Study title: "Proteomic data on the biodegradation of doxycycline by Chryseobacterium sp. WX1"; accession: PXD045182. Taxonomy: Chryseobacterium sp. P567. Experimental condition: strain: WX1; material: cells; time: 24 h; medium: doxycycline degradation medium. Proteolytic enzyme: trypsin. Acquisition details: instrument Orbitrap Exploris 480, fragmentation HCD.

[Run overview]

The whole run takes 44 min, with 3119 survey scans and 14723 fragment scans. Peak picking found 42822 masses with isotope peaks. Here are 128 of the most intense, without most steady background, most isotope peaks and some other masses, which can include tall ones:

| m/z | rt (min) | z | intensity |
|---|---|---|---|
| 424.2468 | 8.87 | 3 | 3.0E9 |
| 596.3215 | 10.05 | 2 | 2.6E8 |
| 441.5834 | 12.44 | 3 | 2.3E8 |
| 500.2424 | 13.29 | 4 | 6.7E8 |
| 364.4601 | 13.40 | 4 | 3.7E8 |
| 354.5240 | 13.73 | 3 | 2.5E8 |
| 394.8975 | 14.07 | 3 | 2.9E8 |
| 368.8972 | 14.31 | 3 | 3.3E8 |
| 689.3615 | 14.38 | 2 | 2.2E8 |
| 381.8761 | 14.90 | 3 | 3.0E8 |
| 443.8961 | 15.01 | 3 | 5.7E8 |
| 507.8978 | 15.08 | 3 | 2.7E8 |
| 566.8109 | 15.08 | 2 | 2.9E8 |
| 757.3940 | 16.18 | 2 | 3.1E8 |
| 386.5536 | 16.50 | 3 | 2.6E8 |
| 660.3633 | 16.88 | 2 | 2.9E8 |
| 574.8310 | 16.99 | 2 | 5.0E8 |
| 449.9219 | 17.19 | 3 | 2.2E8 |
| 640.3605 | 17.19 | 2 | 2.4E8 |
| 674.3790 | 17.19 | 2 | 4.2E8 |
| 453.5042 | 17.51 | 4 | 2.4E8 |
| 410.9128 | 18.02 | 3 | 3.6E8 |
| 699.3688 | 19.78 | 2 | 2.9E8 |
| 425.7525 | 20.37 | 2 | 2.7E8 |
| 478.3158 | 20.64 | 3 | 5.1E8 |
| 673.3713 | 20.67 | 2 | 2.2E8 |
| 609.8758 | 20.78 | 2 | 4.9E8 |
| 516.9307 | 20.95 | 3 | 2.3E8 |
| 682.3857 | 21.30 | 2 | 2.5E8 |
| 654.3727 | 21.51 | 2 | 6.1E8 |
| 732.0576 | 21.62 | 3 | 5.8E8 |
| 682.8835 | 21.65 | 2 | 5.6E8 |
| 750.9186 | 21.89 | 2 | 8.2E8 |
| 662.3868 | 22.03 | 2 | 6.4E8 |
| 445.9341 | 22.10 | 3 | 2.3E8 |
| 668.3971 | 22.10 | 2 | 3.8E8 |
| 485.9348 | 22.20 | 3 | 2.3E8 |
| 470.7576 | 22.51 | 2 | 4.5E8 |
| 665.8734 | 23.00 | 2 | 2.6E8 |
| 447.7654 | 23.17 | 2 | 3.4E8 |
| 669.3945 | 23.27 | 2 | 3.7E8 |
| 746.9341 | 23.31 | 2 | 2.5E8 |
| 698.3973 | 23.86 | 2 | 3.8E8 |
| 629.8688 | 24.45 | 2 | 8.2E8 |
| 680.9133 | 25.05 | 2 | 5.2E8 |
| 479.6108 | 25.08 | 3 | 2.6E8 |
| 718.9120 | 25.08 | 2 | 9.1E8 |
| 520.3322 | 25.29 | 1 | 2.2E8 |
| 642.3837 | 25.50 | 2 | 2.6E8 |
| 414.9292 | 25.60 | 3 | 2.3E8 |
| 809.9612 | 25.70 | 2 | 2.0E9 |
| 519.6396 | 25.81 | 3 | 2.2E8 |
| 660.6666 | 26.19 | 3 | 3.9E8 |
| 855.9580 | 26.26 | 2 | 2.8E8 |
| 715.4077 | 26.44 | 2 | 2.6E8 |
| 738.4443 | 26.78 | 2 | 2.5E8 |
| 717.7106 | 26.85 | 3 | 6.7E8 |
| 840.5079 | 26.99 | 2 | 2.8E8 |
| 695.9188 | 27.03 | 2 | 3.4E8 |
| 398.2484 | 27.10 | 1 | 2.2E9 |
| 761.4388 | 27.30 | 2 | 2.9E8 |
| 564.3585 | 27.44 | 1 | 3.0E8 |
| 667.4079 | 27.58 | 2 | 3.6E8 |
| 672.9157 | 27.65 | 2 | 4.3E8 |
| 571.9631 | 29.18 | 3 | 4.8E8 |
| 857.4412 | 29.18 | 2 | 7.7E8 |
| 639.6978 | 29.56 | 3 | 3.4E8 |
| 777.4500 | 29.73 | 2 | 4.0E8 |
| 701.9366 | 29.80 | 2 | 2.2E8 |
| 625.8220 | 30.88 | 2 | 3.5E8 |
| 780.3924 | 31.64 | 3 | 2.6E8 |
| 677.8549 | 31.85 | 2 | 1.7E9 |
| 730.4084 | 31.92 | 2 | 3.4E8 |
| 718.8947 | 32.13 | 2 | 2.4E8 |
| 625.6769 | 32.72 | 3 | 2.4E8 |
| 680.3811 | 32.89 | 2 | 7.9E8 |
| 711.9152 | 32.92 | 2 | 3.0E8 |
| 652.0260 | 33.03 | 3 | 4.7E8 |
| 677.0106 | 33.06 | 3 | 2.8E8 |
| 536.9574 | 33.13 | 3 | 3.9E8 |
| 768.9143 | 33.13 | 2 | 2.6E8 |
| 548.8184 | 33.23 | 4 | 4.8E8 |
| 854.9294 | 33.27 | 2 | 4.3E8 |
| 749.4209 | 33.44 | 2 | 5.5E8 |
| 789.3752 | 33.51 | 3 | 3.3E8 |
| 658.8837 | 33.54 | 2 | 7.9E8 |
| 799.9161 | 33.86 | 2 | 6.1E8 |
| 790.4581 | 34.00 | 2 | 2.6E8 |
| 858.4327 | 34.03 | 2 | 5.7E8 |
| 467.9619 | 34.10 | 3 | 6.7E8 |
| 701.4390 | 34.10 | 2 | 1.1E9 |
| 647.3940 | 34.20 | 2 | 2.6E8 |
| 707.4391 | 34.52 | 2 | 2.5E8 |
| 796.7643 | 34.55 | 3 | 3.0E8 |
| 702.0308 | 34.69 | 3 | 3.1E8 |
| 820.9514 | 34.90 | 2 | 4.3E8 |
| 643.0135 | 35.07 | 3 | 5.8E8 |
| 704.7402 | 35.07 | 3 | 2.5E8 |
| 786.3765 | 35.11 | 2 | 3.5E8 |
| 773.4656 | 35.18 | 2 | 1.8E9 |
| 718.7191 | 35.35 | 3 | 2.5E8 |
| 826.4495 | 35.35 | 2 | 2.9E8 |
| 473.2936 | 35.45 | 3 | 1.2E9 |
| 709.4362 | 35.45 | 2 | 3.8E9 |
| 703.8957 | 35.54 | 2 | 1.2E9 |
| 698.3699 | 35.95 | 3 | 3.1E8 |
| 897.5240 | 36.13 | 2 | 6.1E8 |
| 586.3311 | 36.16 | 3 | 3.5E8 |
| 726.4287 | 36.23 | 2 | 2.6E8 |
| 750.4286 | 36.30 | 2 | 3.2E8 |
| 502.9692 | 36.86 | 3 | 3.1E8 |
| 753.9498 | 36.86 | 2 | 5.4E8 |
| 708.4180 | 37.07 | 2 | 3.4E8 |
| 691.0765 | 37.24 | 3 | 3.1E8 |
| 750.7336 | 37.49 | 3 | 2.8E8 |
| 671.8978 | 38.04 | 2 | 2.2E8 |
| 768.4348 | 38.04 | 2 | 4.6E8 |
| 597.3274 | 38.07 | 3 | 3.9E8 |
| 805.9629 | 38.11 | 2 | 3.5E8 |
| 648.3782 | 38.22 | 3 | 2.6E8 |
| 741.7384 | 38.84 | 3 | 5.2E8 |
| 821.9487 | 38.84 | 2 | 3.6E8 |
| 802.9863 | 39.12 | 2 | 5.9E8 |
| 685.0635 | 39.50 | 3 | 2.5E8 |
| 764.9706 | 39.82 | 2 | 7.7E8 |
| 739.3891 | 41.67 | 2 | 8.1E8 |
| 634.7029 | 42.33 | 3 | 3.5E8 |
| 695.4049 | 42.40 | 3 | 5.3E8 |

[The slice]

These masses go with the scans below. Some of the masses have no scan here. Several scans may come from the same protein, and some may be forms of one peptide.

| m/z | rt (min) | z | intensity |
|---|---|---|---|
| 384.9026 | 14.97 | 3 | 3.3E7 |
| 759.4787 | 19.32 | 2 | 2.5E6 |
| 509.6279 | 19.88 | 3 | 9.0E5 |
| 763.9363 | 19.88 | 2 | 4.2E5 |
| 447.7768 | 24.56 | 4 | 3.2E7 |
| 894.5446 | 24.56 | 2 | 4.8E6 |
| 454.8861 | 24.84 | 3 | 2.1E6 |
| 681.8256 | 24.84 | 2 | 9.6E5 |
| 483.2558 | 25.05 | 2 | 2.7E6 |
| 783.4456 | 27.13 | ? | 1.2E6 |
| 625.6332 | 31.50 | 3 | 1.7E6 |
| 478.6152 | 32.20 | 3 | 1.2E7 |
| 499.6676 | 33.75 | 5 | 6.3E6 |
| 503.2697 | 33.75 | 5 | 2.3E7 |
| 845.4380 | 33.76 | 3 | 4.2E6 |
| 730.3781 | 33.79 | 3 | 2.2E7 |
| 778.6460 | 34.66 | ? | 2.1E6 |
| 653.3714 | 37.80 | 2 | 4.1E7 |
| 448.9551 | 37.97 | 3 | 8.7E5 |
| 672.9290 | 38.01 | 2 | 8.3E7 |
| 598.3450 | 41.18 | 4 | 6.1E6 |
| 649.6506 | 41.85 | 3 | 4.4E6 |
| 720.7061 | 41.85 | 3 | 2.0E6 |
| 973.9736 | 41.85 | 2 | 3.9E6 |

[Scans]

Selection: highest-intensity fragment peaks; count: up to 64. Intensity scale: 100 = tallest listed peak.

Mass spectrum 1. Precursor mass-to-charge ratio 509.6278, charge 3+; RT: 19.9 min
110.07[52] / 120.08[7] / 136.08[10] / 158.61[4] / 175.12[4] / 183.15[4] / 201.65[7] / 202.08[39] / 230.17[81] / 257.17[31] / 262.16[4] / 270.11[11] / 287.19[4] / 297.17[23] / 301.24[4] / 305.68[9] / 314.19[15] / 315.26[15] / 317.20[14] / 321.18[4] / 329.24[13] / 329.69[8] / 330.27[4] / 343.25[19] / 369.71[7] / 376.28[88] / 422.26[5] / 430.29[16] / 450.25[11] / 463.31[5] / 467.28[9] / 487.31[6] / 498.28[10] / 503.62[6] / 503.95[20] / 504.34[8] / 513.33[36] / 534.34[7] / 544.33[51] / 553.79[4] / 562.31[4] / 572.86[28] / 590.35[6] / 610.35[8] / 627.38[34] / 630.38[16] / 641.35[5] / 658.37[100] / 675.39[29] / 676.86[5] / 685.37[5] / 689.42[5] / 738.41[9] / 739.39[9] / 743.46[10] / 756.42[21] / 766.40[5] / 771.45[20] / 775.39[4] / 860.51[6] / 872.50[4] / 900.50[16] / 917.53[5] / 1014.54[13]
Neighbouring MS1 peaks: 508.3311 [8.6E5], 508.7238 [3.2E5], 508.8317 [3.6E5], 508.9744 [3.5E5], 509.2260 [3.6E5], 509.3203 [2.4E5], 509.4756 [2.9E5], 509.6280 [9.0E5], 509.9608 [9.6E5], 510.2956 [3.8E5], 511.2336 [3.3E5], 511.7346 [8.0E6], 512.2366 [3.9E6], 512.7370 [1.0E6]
Ion assignments: 376.28: y1 | 513.33: y2 | 257.17: y2^2 | 627.38: y3 | 314.19: y3^2 | 756.42: y4 | 317.20: b1 | 430.29: b2 | 544.33: b3 | 658.37: b4 | 771.45: b5 | 900.50: b6 | 1014.54: b7 | 610.35: y3-17 | 305.68: y3-17^2 | 738.41: y4-18 | 739.39: y4-17 | 369.71: y4-18^2 | 641.35: b4-17 | 630.38: a4 | 743.46: a5 | 872.50: a6 | 503.62: p-18^3 | 503.95: p-17^3 | 110.07: imm H | 230.17: tag ion
Best match: [TMT6plex]-SLNNLENHK[TMT6plex]
P(correct): 99%
From: Phytanoyl-CoA dioxygenase (EU348_04800, A0A411DJG4, Chryseobacterium indologenes)

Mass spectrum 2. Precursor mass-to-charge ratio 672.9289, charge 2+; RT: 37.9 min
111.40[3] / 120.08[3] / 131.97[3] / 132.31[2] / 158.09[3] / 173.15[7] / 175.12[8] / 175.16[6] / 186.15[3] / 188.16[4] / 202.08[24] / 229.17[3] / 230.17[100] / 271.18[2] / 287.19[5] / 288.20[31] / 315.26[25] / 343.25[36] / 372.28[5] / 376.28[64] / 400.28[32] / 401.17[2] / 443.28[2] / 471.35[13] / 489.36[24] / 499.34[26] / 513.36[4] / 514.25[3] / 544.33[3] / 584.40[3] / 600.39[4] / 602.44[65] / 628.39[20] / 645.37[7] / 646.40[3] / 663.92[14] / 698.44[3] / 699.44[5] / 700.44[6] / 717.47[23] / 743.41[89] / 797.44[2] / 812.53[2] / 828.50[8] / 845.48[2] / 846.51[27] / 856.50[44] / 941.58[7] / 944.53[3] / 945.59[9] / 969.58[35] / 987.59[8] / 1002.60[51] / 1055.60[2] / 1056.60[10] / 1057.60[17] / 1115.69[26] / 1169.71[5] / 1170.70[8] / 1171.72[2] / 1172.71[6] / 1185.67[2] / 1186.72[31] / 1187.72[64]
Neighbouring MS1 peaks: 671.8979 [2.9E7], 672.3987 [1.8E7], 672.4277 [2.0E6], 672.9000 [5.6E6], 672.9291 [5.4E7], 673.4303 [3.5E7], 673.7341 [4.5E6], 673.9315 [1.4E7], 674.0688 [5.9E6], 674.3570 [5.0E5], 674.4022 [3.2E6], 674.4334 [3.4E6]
Ion assignments: 376.28: y1 | 489.36: y2 | 602.44: y3 | 717.47: y4 | 846.51: y5 | 945.59: y6 | 1002.60: y7 | 343.25: b1 | 400.28: b2 | 499.34: b3 | 628.39: b4 | 743.41: b5 | 856.50: b6 | 969.58: b7 | 700.44: y4-17 | 828.50: y5-18 | 315.26: a1 | 372.28: a2 | 471.35: a3 | 600.39: a4 | 941.58: a7 | 663.92: p-18^2 | 401.17: internal GVED | 230.17: tag ion
Best match: [TMT6plex]-LGVEDLIK[TMT6plex]
P(correct): 99%
From: Glutamine synthetase type III (EU348_18090, A0A411DRI2, Chryseobacterium indologenes)

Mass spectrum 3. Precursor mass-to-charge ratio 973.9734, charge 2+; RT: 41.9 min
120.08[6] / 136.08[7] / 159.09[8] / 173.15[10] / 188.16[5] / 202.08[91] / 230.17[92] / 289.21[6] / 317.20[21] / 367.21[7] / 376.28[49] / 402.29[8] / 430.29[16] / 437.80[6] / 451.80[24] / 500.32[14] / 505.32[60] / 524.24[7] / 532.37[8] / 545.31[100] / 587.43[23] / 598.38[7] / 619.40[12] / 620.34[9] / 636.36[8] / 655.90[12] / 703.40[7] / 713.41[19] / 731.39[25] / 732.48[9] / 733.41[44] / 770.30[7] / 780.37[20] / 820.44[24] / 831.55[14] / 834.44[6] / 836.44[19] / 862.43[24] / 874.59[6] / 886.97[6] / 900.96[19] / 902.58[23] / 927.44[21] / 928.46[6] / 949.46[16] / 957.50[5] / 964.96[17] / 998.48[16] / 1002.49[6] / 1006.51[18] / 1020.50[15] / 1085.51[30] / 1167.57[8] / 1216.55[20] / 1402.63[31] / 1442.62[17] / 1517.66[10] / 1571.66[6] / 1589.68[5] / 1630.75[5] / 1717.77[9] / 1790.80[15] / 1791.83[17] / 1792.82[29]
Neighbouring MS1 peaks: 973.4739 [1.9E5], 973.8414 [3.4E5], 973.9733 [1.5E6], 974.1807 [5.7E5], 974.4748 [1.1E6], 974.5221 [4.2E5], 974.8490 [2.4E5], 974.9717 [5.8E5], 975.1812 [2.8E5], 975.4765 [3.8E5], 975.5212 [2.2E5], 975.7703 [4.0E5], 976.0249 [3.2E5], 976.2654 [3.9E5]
Ion assignments: 376.28: y1 | 505.32: y2 | 620.34: y3 | 780.37: y4 | 927.44: y5 | 998.48: y6 | 1085.51: y7 | 1216.55: y8 | 1402.63: y9 | 1517.66: y10 | 1630.75: y11 | 317.20: b1 | 430.29: b2 | 545.31: b3 | 731.39: b4 | 862.43: b5 | 949.46: b6 | 1020.50: b7 | 1167.57: b8 | 1442.62: b10 | 1571.66: b11 | 1002.49: b7-18 | 289.21: a1 | 402.29: a2 | 703.40: a4 | 834.44: a5 | 964.96: p-18^2 | 120.08: imm F | 159.09: imm W | 230.17: tag ion
Best match: [TMT6plex]-SLDWMSAFC[Carbamidomethyl]DEK[TMT6plex]
P(correct): 99%
From: SRPBCC domain-containing protein (EU348_17765, A0A411DRB8, Chryseobacterium indologenes)

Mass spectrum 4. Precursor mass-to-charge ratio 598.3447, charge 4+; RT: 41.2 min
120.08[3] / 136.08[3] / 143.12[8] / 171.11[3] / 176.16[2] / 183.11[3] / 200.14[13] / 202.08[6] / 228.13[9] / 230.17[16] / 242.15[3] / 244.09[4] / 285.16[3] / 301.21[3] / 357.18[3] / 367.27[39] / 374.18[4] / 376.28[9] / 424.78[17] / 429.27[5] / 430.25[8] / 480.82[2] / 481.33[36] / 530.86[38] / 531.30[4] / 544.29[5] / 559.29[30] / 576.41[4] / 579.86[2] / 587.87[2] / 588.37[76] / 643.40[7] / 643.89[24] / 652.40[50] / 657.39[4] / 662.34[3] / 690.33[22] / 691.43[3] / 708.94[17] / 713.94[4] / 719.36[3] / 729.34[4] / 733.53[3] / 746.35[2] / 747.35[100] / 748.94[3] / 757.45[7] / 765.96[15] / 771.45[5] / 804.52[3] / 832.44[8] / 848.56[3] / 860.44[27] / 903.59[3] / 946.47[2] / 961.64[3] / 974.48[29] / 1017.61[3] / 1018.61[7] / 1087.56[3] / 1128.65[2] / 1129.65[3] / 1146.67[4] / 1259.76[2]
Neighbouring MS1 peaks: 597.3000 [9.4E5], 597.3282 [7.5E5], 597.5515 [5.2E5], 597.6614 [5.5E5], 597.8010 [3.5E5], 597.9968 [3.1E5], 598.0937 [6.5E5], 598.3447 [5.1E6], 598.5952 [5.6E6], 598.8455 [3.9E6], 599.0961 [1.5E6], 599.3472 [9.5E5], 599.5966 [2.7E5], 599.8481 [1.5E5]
Ion assignments: 376.28: y1 | 733.53: y2 | 367.27: y2^2 | 848.56: y3 | 424.78: y3^2 | 961.64: y4 | 481.33: y4^2 | 530.86: y5^2 | 588.37: y6^2 | 652.40: y7^2 | 708.94: y8^2 | 765.96: y9^2 | 301.21: b1 | 430.25: b2 | 559.29: b3 | 690.33: b4 | 747.35: b5 | 860.44: b6 | 974.48: b7 | 1087.56: b8 | 579.86: y6-17^2 | 643.40: y7-18^2 | 643.89: y7-17^2 | 757.45: y9-17^2 | 729.34: b5-18 | 531.30: a3 | 662.34: a4 | 719.36: a5 | 832.44: a6 | 143.12: internal GI-28 | 171.11: internal GI | 200.14: internal IN-28 | 228.13: internal IN | 242.15: internal LQ | 244.09: internal QD | 285.16: internal GIN | 357.18: internal LQD | 230.17: tag ion
Best match: [TMT6plex]-AQ[Deamidated]EMGINLQDVLDK[TMT6plex]K[TMT6plex]
P(correct): 98%
From: Peptide MFS transporter (CRDW_34770, A0A1N7NSR8, Chryseobacterium gambrini)

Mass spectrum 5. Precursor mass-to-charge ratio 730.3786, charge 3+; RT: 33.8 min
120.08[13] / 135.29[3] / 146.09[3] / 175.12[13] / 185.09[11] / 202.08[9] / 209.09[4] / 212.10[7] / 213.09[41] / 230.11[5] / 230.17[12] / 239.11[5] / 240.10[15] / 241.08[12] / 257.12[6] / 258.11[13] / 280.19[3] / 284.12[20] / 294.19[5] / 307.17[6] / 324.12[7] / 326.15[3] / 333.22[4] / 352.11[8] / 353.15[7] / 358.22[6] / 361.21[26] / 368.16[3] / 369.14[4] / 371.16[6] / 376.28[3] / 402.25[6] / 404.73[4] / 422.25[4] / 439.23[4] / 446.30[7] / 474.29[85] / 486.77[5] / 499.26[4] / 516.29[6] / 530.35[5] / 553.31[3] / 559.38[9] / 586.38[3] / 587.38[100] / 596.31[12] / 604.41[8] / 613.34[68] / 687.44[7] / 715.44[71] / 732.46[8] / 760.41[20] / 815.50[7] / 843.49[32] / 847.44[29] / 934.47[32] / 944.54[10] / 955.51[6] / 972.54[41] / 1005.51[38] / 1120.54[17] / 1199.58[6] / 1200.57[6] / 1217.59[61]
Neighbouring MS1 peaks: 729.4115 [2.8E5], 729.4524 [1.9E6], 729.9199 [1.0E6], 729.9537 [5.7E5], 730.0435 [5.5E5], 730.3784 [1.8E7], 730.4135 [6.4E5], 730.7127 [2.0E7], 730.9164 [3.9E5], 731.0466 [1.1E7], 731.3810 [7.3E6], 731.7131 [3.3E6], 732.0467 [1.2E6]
Ion assignments: 175.12: y1 | 402.25: y4 | 516.29: y5 | 613.34: y6 | 307.17: y6^2 | 760.41: y7 | 847.44: y8 | 934.47: y9 | 1005.51: y10 | 1120.54: y11 | 1217.59: y12 | 361.21: b1 | 474.29: b2 | 587.38: b3 | 715.44: b4 | 843.49: b5 | 972.54: b6 | 499.26: y5-17 | 596.31: y6-17 | 1199.58: y12-18 | 1200.57: y12-17 | 955.51: b6-17 | 333.22: a1 | 446.30: a2 | 559.38: a3 | 687.44: a4 | 815.50: a5 | 944.54: a6 | 185.09: internal PD-28 | 212.10: internal PN | 213.09: internal PD | 230.11: internal QE-28 | 240.10: internal QE-18 | 257.12: internal QQ | 258.11: internal QE | 284.12: internal PDA | 326.15: internal PNGG | 371.16: internal PDAS | 439.23: internal PNGGI | 120.08: imm F | 230.17: tag ion
Best match: [TMT6plex]-MLIQQEPDASSFPNGGIR
P(correct): 99%
From: Glutamine synthetase type III (EU348_18090, A0A411DRI2, Chryseobacterium indologenes)

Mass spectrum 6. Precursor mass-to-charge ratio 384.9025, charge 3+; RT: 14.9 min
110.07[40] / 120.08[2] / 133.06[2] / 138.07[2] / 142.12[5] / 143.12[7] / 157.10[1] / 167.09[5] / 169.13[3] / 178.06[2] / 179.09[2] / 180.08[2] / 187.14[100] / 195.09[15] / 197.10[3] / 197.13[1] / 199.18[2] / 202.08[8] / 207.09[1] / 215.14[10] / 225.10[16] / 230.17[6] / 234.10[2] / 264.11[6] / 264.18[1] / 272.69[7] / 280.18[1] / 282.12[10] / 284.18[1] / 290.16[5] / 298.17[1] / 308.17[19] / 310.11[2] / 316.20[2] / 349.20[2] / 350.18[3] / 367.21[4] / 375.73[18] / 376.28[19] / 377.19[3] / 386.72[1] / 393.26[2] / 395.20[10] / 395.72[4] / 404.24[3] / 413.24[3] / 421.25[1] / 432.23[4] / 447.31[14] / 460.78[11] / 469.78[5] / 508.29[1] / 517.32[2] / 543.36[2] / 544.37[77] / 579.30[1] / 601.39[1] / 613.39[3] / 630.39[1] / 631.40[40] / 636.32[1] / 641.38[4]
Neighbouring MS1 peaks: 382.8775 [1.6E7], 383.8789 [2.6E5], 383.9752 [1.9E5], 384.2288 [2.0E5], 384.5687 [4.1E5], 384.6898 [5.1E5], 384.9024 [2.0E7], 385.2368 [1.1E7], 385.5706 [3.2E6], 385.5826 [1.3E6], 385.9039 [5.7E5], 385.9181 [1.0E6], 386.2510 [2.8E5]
Ion assignments: 376.28: y1 | 447.31: y2 | 544.37: y3 | 272.69: y3^2 | 631.40: y4 | 316.20: y4^2 | 413.24: y6^2 | 469.78: y7^2 | 215.14: b2 | 613.39: y4-18 | 375.73: y5-18^2 | 404.24: y6-18^2 | 460.78: y7-18^2 | 517.32: y8-18^2 | 197.13: b2-18 | 187.14: a2 | 167.09: internal GH-28 | 195.09: internal GH | 197.10: internal HS-28 | 207.09: internal HS-18 | 225.10: internal HS | 264.11: internal GHS-18 | 282.12: internal GHS | 308.17: internal LGH | 395.20: internal LGHS | 421.25: internal LLGH | 110.07: imm H | 230.17: tag ion
Best match: TLLGHSPAK[TMT6plex]
P(correct): 99%
From: Glutamine synthetase type III (EU348_18090, A0A411DRI2, Chryseobacterium indologenes)

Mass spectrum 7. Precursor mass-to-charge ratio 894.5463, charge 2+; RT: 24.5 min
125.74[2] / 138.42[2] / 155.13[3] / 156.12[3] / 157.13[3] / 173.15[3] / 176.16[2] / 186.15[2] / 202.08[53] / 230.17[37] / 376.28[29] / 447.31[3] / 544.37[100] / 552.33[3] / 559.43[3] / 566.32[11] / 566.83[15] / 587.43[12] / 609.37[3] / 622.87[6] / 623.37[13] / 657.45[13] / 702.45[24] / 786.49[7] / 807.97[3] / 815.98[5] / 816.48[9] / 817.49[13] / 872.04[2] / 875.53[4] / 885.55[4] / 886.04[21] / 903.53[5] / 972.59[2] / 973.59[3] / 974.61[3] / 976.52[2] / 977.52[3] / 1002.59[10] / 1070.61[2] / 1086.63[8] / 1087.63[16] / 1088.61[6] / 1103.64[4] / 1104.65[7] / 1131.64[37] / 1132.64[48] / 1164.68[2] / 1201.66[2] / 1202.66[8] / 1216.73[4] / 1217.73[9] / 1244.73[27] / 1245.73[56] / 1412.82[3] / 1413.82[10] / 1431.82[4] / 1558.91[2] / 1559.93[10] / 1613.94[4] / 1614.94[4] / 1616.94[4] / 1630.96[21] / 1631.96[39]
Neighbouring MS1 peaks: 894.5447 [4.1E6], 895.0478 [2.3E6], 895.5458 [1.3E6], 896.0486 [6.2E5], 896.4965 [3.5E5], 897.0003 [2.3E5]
Ion assignments: 376.28: y1 | 447.31: y2 | 544.37: y3 | 657.45: y4 | 786.49: y5 | 885.55: y6 | 972.59: y7 | 1086.63: y8 | 1201.66: y9 | 587.43: b1 | 702.45: b2 | 903.53: b4 | 1002.59: b5 | 1131.64: b6 | 566.32: b6^2 | 1244.73: b7 | 622.87: b7^2 | 1412.82: b9 | 559.43: a1 | 875.53: a4 | 974.61: a5 | 1103.64: a6 | 1216.73: a7 | 230.17: tag ion | 566.83: b6^2 13C | 1132.64: b6 13C
Best match: [TMT6plex]-K[TMT6plex]DNSVEIPAK[TMT6plex]
P(correct): 99%
From: Glutamine synthetase type III (EU348_18090, A0A411DRI2, Chryseobacterium indologenes)

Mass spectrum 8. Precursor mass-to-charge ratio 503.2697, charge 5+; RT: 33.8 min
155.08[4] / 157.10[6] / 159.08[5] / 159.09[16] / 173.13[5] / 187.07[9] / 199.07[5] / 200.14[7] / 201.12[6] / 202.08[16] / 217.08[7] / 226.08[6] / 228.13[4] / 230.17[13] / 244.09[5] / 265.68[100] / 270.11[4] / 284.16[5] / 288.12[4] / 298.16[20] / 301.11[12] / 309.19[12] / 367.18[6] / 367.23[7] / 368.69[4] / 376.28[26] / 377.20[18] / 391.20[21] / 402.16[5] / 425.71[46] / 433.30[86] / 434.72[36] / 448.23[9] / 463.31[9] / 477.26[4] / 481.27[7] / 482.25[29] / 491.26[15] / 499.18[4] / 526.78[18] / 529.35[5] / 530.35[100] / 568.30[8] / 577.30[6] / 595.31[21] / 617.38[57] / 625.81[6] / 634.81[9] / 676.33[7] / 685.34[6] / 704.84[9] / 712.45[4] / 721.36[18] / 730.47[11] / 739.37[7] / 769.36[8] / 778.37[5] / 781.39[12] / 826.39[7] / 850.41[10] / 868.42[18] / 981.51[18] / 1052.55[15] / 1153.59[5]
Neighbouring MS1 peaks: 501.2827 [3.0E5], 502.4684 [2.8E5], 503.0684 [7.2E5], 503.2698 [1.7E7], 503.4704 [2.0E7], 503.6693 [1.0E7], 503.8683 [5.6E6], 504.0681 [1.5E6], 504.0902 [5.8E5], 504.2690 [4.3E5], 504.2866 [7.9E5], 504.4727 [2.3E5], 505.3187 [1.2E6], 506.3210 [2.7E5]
Ion assignments: 376.28: y1 | 433.30: y2 | 530.35: y3 | 265.68: y3^2 | 617.38: y4 | 309.19: y4^2 | 730.47: y5 | 367.23: b1 | 481.27: b2 | 595.31: b3 | 298.16: b3^2 | 781.39: b4 | 391.20: b4^2 | 868.42: b5 | 434.72: b5^2 | 981.51: b6 | 491.26: b6^2 | 1052.55: b7 | 526.78: b7^2 | 1153.59: b8 | 577.30: b8^2 | 634.81: b9^2 | 685.34: b10^2 | 778.37: b12^2 | 712.45: y5-18 | 850.41: b5-18 | 425.71: b5-18^2 | 482.25: b6-18^2 | 568.30: b8-18^2 | 625.81: b9-18^2 | 676.33: b10-18^2 | 704.84: b11-18^2 | 769.36: b12-18^2 | 826.39: b13-18^2 | 155.08: internal PG | 159.08: internal TG | 173.13: internal SL-28 | 187.07: internal GE | 199.07: internal TD-18 | 200.14: internal NL-28 | 201.12: internal SL | 217.08: internal TD | 226.08: internal EN-18 | 228.13: internal NL | 244.09: internal EN | 270.11: internal ATD-18 | 288.12: internal ATD | 301.11: internal GEN | 402.16: internal TGEN | 159.09: imm W | 230.17: tag ion
Best match: [TMT6plex]-HNNWSLATDTGENLLSPGK[TMT6plex]
P(correct): 99%
From: Glutamine synthetase type III (EU348_18090, A0A411DRI2, Chryseobacterium indologenes)

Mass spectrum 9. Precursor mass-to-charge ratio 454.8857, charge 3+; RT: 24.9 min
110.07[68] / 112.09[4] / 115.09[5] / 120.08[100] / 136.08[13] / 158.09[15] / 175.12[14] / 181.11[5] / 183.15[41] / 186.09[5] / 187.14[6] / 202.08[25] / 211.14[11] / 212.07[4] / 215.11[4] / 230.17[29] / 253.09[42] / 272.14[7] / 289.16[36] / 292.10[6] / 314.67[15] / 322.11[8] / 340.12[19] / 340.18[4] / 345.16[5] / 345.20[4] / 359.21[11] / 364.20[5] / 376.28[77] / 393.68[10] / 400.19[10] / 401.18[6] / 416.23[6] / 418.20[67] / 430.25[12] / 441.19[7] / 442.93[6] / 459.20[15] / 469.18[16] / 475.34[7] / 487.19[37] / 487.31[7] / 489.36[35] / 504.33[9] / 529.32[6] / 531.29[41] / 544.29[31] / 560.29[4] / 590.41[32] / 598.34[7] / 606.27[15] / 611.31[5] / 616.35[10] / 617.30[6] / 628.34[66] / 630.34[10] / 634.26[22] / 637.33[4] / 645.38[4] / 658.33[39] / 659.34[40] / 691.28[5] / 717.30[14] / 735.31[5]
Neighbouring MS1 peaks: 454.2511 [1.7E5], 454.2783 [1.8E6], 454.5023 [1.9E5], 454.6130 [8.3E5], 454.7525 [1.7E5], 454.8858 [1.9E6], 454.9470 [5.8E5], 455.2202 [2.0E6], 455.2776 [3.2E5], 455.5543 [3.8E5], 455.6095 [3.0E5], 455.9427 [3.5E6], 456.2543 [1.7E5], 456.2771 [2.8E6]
Ion assignments: 175.12: y1 | 289.16: y3 | 418.20: y4 | 531.29: y5 | 628.34: y6 | 314.67: y6^2 | 253.09: b2 | 340.12: b3 | 487.19: b4 | 634.26: b5 | 735.31: b6 | 158.09: y1-17 | 215.11: y2-17 | 272.14: y3-17 | 400.19: y4-18 | 401.18: y4-17 | 611.31: y6-17 | 322.11: b3-18 | 469.18: b4-18 | 717.30: b6-18 | 459.20: a4 | 606.27: a5 | 183.15: internal PI-28 | 211.14: internal PI | 340.18: internal PIE | 110.07: imm H | 112.09: imm R-17 | 120.08: imm F
Best match: HDSFFTPIEGGR
P(correct): 99%
From: Glutamine synthetase type III (EU348_18090, A0A411DRI2, Chryseobacterium indologenes)

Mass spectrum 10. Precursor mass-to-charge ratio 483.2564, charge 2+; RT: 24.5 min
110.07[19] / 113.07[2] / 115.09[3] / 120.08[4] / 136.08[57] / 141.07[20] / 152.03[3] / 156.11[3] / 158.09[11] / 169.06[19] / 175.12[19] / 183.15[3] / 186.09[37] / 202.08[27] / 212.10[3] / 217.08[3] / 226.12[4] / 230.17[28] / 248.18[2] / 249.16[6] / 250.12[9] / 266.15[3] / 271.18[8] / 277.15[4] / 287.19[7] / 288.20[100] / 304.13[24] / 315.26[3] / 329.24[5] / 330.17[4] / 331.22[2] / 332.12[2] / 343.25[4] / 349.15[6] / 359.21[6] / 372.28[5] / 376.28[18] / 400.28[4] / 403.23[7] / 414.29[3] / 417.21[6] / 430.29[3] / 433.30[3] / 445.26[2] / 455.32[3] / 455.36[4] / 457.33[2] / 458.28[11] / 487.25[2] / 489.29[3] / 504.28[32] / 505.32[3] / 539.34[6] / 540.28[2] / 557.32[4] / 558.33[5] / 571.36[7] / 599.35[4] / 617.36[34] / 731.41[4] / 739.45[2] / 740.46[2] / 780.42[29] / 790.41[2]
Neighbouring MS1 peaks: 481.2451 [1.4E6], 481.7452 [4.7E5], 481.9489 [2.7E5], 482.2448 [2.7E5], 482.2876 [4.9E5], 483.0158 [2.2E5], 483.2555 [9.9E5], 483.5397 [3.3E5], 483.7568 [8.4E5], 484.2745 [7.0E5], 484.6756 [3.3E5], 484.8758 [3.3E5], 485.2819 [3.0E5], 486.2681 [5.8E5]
Ion assignments: none made
Best match: no reliable match

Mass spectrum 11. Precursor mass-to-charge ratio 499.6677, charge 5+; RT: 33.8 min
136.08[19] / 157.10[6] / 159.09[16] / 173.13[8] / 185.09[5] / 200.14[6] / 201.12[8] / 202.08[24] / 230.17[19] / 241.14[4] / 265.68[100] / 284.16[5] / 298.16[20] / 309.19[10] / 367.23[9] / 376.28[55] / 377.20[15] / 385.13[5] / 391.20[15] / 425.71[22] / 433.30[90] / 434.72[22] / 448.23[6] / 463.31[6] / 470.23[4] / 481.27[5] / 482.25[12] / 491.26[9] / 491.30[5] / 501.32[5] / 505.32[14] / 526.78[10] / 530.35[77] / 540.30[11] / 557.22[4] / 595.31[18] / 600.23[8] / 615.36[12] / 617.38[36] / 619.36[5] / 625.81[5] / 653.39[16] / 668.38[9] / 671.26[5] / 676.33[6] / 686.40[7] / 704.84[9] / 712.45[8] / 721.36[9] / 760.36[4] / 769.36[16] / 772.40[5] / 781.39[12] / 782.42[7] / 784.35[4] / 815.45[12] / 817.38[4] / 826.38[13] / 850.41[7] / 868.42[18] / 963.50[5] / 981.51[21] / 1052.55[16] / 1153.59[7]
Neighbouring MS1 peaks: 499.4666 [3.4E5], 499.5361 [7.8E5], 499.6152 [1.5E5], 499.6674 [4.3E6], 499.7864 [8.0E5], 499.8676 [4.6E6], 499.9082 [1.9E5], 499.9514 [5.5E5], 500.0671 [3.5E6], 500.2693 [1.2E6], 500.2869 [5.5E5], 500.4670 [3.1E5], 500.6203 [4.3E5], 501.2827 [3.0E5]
Ion assignments: 376.28: y1 | 433.30: y2 | 530.35: y3 | 265.68: y3^2 | 617.38: y4 | 309.19: y4^2 | 367.23: b1 | 481.27: b2 | 241.14: b2^2 | 595.31: b3 | 298.16: b3^2 | 781.39: b4 | 391.20: b4^2 | 868.42: b5 | 434.72: b5^2 | 981.51: b6 | 491.26: b6^2 | 1052.55: b7 | 526.78: b7^2 | 1153.59: b8 | 625.81: b9^2 | 676.33: b10^2 | 704.84: b11^2 | 769.36: b12^2 | 826.38: b13^2 | 712.45: y5-18 | 850.41: b5-18 | 425.71: b5-18^2 | 963.50: b6-18 | 482.25: b6-18^2 | 760.36: b12-18^2 | 817.38: b13-18^2 | 157.10: internal SP-28 | 173.13: internal SL-28 | 185.09: internal SP | 201.12: internal SL | 385.13: internal D[Dehydrated]TGE | 159.09: imm W | 230.17: tag ion
Best match: [TMT6plex]-HNNWSLATD[Dehydrated]TGENLLSPGK[TMT6plex]
P(correct): 50%
Competing matches: [TMT6plex]-HNNWSLAT[Dehydrated]DTGENLLSPGK[TMT6plex], probability 20%; [TMT6plex]-HNNWSLATDT[Dehydrated]GENLLSPGK[TMT6plex], probability 20%
Positional isomers that this scan does not fully resolve.
From: Glutamine synthetase type III (EU348_18090, A0A411DRI2, Chryseobacterium indologenes)

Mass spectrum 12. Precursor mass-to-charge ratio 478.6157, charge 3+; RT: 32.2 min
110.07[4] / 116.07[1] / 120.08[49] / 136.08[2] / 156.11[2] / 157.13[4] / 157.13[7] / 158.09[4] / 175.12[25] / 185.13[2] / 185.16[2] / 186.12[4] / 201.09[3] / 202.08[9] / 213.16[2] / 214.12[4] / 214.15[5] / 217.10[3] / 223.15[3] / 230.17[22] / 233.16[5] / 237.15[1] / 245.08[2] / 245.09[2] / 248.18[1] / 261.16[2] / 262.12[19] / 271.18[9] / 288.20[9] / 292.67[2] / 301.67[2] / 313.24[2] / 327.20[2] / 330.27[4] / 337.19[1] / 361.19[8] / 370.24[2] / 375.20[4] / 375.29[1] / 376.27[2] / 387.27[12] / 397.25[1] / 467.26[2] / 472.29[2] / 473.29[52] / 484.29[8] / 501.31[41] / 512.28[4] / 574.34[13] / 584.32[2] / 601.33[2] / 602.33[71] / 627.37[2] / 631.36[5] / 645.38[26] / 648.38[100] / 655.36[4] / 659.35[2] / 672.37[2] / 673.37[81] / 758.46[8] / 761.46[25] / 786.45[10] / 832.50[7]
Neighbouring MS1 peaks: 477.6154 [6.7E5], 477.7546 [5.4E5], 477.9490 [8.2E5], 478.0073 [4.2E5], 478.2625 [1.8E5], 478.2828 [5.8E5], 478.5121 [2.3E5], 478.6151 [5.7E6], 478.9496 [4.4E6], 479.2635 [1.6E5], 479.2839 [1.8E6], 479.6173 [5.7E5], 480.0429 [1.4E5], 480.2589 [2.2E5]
Ion assignments: 175.12: y1 | 288.20: y2 | 387.27: y3 | 501.31: y4 | 648.38: y5 | 761.46: y6 | 832.50: y7 | 473.29: b2 | 237.15: b2^2 | 602.33: b3 | 301.67: b3^2 | 673.37: b4 | 337.19: b4^2 | 786.45: b5 | 467.26: b6^2 | 158.09: y1-17 | 271.18: y2-17 | 370.24: y3-17 | 484.29: y4-17 | 631.36: y5-17 | 584.32: b3-18 | 292.67: b3-18^2 | 655.36: b4-18 | 330.27: a1 | 574.34: a3 | 645.38: a4 | 758.46: a5 | 157.13: internal AI-28 | 185.13: internal AI | 185.16: internal VL-28 | 186.12: internal NV-28 | 201.09: internal EA | 213.16: internal VL | 214.12: internal NV | 233.16: internal IF-28 | 245.08: internal DE | 261.16: internal IF | 262.12: internal FN | 327.20: internal NVL | 361.19: internal FNV | 375.20: internal IFN | 120.08: imm F | 230.17: tag ion
Best match: K[TMT6plex]DEAIFNVLR
P(correct): 98%
From: Glutamine synthetase type III (EU348_18090, A0A411DRI2, Chryseobacterium indologenes)

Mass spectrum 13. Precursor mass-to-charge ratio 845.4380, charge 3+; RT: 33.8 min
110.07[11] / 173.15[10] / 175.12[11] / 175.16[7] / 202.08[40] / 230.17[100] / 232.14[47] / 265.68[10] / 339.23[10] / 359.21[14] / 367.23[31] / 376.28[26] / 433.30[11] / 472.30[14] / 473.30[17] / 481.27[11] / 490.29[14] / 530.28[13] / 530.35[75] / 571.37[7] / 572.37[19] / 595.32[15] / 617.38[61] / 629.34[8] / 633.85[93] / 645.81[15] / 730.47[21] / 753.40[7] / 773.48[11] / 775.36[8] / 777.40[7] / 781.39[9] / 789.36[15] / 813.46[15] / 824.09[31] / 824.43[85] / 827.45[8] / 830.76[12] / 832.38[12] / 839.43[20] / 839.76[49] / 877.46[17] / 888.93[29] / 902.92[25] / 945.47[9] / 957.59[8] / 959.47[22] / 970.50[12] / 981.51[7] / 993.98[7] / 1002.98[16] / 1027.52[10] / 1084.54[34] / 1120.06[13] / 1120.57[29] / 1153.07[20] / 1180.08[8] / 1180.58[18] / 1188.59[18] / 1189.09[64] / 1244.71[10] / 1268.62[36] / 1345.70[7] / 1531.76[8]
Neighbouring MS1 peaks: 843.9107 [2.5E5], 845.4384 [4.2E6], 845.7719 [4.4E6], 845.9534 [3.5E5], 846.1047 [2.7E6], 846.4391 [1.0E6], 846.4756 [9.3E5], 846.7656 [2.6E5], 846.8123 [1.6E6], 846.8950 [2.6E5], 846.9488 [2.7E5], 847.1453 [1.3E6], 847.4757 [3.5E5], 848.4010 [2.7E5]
Relative to scan 8, this peptide measures about 21.98 Da heavier. The peaks in common include that scan's b4, b6, y1, y2, y3, y3^2, y4 and y5. Moved by the same mass, divided by the ion's charge: scan 8's b12^2 to 789.36.
Ion assignments: 376.28: y1 | 433.30: y2 | 530.35: y3 | 265.68: y3^2 | 617.38: y4 | 730.47: y5 | 957.59: y7 | 633.85: y10^2 | 777.40: y13^2 | 877.46: y15^2 | 970.50: y16^2 | 1027.52: y17^2 | 1084.54: y18^2 | 367.23: b1 | 481.27: b2 | 595.32: b3 | 781.39: b4 | 981.51: b6 | 1268.62: b9 | 789.36: b12^2 | 902.92: b14^2 | 959.47: b15^2 | 1002.98: b16^2 | 993.98: b16-18^2 | 339.23: a1 | 753.40: a4 | 839.43: p-18^3 | 839.76: p-17^3 | 110.07: imm H | 230.17: tag ion
Best match: [TMT6plex]-HNNWSLATDTGENLLSPGK[TMT6plex] + a sodium ion in place of a proton (+21.982 Da) (site open)
P(correct): 90%
From: Glutamine synthetase type III (EU348_18090, A0A411DRI2, Chryseobacterium indologenes)

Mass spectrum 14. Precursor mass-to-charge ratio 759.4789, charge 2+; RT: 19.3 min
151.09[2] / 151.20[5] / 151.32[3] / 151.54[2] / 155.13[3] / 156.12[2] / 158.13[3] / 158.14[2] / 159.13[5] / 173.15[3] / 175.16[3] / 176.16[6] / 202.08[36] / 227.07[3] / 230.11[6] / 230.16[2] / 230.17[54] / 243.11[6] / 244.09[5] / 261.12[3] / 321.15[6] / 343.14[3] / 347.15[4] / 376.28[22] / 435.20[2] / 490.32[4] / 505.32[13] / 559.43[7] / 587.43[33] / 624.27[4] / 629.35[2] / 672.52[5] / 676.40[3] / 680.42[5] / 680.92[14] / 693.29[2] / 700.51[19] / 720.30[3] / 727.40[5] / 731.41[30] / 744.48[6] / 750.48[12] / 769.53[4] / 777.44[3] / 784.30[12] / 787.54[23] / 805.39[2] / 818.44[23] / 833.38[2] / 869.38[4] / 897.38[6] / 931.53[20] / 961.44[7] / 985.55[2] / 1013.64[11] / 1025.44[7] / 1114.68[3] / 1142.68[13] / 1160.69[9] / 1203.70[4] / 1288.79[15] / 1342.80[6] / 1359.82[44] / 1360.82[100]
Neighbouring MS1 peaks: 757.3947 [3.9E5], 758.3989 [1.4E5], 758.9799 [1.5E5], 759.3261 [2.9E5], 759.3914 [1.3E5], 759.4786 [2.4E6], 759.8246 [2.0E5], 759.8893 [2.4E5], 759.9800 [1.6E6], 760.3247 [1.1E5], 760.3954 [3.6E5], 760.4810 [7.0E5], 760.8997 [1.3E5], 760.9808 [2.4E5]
Ion assignments: 376.28: y1 | 505.32: y2 | 731.41: y4 | 818.44: y5 | 931.53: y6 | 587.43: b1 | 700.51: b2 | 787.54: b3 | 1013.64: b5 | 1142.68: b6 | 769.53: b3-18 | 559.43: a1 | 672.52: a2 | 1114.68: a6 | 750.48: p-18^2 | 230.17: tag ion
Best match: [TMT6plex]-K[TMT6plex]LSPEEK[TMT6plex]
P(correct): 90%
From: Glutamine synthetase type III (EU348_18090, A0A411DRI2, Chryseobacterium indologenes)

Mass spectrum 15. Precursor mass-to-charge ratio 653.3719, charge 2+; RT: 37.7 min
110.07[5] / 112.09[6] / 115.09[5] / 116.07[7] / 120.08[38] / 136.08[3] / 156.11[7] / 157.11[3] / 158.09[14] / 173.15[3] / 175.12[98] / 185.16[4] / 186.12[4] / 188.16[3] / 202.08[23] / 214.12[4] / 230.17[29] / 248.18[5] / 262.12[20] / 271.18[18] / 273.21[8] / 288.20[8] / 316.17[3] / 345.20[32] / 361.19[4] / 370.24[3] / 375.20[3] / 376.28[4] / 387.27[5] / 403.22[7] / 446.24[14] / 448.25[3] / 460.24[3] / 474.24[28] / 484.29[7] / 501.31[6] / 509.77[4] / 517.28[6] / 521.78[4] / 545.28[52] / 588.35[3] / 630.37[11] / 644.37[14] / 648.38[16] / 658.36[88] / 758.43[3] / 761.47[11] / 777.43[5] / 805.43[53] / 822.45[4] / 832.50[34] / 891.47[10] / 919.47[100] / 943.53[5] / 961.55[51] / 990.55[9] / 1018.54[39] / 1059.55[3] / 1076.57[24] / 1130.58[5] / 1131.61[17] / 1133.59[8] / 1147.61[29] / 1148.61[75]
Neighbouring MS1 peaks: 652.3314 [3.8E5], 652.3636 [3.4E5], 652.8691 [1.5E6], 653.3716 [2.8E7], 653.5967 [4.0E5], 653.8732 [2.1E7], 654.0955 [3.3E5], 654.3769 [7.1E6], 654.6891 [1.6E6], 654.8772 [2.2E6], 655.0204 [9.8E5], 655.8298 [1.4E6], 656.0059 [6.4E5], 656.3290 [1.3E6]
Against scan 12, the neutral mass is about 128.10 Da lighter. Recurring here: that scan's y1, y2, y3, y4, y5, y6 and y7. Moved by the same mass: that scan's b2 to 345.20 (b1 here), b3 to 474.24 (b2 here), b4 to 545.28 (b3 here), b5 to 658.36 (b4 here).
Ion assignments: 175.12: y1 | 288.20: y2 | 387.27: y3 | 501.31: y4 | 648.38: y5 | 761.47: y6 | 832.50: y7 | 961.55: y8 | 345.20: b1 | 474.24: b2 | 545.28: b3 | 658.36: b4 | 805.43: b5 | 919.47: b6 | 1018.54: b7 | 157.11: y1-18 | 158.09: y1-17 | 271.18: y2-17 | 370.24: y3-17 | 484.29: y4-17 | 943.53: y8-18 | 446.24: a2 | 517.28: a3 | 630.37: a4 | 777.43: a5 | 891.47: a6 | 990.55: a7 | 644.37: p-18^2 | 186.12: internal NV-28 | 214.12: internal NV | 262.12: internal FN | 361.19: internal FNV | 375.20: internal IFN | 112.09: imm R-17 | 120.08: imm F | 230.17: tag ion
Best match: [TMT6plex]-DEAIFNVLR
P(correct): 99%
From: Glutamine synthetase type III (EU348_18090, A0A411DRI2, Chryseobacterium indologenes)

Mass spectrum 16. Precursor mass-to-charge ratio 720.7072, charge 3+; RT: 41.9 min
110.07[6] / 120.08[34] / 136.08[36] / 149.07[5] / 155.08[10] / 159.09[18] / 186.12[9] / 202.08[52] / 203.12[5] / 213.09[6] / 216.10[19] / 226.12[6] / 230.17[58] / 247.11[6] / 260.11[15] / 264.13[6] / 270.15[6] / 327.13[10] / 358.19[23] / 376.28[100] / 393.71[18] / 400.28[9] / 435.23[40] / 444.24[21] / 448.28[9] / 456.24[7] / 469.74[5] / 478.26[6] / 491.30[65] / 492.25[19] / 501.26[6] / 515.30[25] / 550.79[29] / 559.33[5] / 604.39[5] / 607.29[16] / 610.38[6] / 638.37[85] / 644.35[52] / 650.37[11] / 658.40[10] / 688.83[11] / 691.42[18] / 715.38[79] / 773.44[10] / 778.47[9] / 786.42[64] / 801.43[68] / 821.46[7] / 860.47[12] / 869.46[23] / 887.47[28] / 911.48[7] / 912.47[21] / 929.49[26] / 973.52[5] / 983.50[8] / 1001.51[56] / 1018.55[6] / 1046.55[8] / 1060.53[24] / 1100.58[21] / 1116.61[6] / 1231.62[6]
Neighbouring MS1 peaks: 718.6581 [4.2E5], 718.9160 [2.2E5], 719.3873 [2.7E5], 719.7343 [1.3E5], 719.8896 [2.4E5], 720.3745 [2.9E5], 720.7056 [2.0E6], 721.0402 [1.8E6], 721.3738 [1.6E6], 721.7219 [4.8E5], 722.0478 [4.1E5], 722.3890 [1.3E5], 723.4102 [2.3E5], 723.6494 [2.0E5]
Ion assignments: 376.28: y1 | 491.30: y2 | 638.37: y3 | 801.43: y4 | 929.49: y5 | 1060.53: y6 | 400.28: b2 | 515.30: b3 | 644.35: b4 | 715.38: b5 | 786.42: b6 | 887.47: b7 | 1001.51: b8 | 1100.58: b9 | 1231.62: b10 | 911.48: y5-18 | 912.47: y5-17 | 456.24: y5-18^2 | 869.46: b7-18 | 983.50: b8-18 | 973.52: a8 | 216.10: internal TN | 260.11: internal MQ | 120.08: imm F | 136.08: imm Y | 230.17: tag ion
Best match: [TMT6plex]-AVDEAATNVMQYFDK[TMT6plex]
P(correct): 99%
From: Glutamine synthetase type III (EU348_18090, A0A411DRI2, Chryseobacterium indologenes)

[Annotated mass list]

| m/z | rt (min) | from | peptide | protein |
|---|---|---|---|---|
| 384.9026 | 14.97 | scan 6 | TLLGHSPAK[TMT6plex] | Glutamine synthetase type III (A0A411DRI2) |
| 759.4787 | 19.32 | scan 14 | [TMT6plex]-K[TMT6plex]LSPEEK[TMT6plex] | Glutamine synthetase type III (A0A411DRI2) |
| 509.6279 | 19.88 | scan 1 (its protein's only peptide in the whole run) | [TMT6plex]-SLNNLENHK[TMT6plex] | Phytanoyl-CoA dioxygenase (A0A411DJG4) (rests on one peptide) |
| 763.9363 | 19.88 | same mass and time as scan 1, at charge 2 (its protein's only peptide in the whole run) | [TMT6plex]-SLNNLENHK[TMT6plex] | Phytanoyl-CoA dioxygenase (A0A411DJG4) (rests on one peptide) |
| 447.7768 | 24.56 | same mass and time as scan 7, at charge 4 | [TMT6plex]-K[TMT6plex]DNSVEIPAK[TMT6plex] | Glutamine synthetase type III (A0A411DRI2) |
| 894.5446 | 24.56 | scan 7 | [TMT6plex]-K[TMT6plex]DNSVEIPAK[TMT6plex] | Glutamine synthetase type III (A0A411DRI2) |
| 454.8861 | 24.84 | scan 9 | HDSFFTPIEGGR | Glutamine synthetase type III (A0A411DRI2) |
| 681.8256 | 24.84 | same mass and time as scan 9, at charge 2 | HDSFFTPIEGGR | Glutamine synthetase type III (A0A411DRI2) |
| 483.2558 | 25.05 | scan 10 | unlabelled | - |
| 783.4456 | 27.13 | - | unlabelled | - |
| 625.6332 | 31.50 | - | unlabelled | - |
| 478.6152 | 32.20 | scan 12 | K[TMT6plex]DEAIFNVLR | Glutamine synthetase type III (A0A411DRI2) |
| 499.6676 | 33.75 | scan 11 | [TMT6plex]-HNNWSLATD[Dehydrated]TGENLLSPGK[TMT6plex] (site uncertain) | Glutamine synthetase type III (A0A411DRI2) |
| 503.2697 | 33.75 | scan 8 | [TMT6plex]-HNNWSLATDTGENLLSPGK[TMT6plex] | Glutamine synthetase type III (A0A411DRI2) |
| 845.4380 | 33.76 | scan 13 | [TMT6plex]-HNNWSLATDTGENLLSPGK[TMT6plex] with a sodium ion in place of a proton (+21.982 Da); the site is not settled | Glutamine synthetase type III (A0A411DRI2) |
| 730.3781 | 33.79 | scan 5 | [TMT6plex]-MLIQQEPDASSFPNGGIR | Glutamine synthetase type III (A0A411DRI2) |
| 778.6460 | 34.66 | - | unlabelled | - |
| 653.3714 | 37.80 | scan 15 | [TMT6plex]-DEAIFNVLR | Glutamine synthetase type III (A0A411DRI2) |
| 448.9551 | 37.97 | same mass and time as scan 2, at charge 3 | [TMT6plex]-LGVEDLIK[TMT6plex] | Glutamine synthetase type III (A0A411DRI2) |
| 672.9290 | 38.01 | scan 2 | [TMT6plex]-LGVEDLIK[TMT6plex] | Glutamine synthetase type III (A0A411DRI2) |
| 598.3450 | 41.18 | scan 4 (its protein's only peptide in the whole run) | [TMT6plex]-AQ[Deamidated]EMGINLQDVLDK[TMT6plex]K[TMT6plex] | Peptide MFS transporter (A0A1N7NSR8) (rests on one peptide) |
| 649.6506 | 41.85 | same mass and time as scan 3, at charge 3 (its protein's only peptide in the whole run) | [TMT6plex]-SLDWMSAFC[Carbamidomethyl]DEK[TMT6plex] | SRPBCC domain-containing protein (A0A411DRB8) (rests on one peptide) |
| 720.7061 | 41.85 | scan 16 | [TMT6plex]-AVDEAATNVMQYFDK[TMT6plex] | Glutamine synthetase type III (A0A411DRI2) |
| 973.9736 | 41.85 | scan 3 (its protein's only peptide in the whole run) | [TMT6plex]-SLDWMSAFC[Carbamidomethyl]DEK[TMT6plex] | SRPBCC domain-containing protein (A0A411DRB8) (rests on one peptide) |

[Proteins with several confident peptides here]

- Scans 2, 5, 6, 7, 8, 9, 11, 12, 13, 14, 15 and 16: 10 peptides of Glutamine synthetase type III (EU348_18090, A0A411DRI2, Chryseobacterium indologenes). These scans cover residues 19-28, 104-115, 124-141, 191-205, 240-248, 344-362, 433-439, 516-525 and 667-674 of its 731 residues.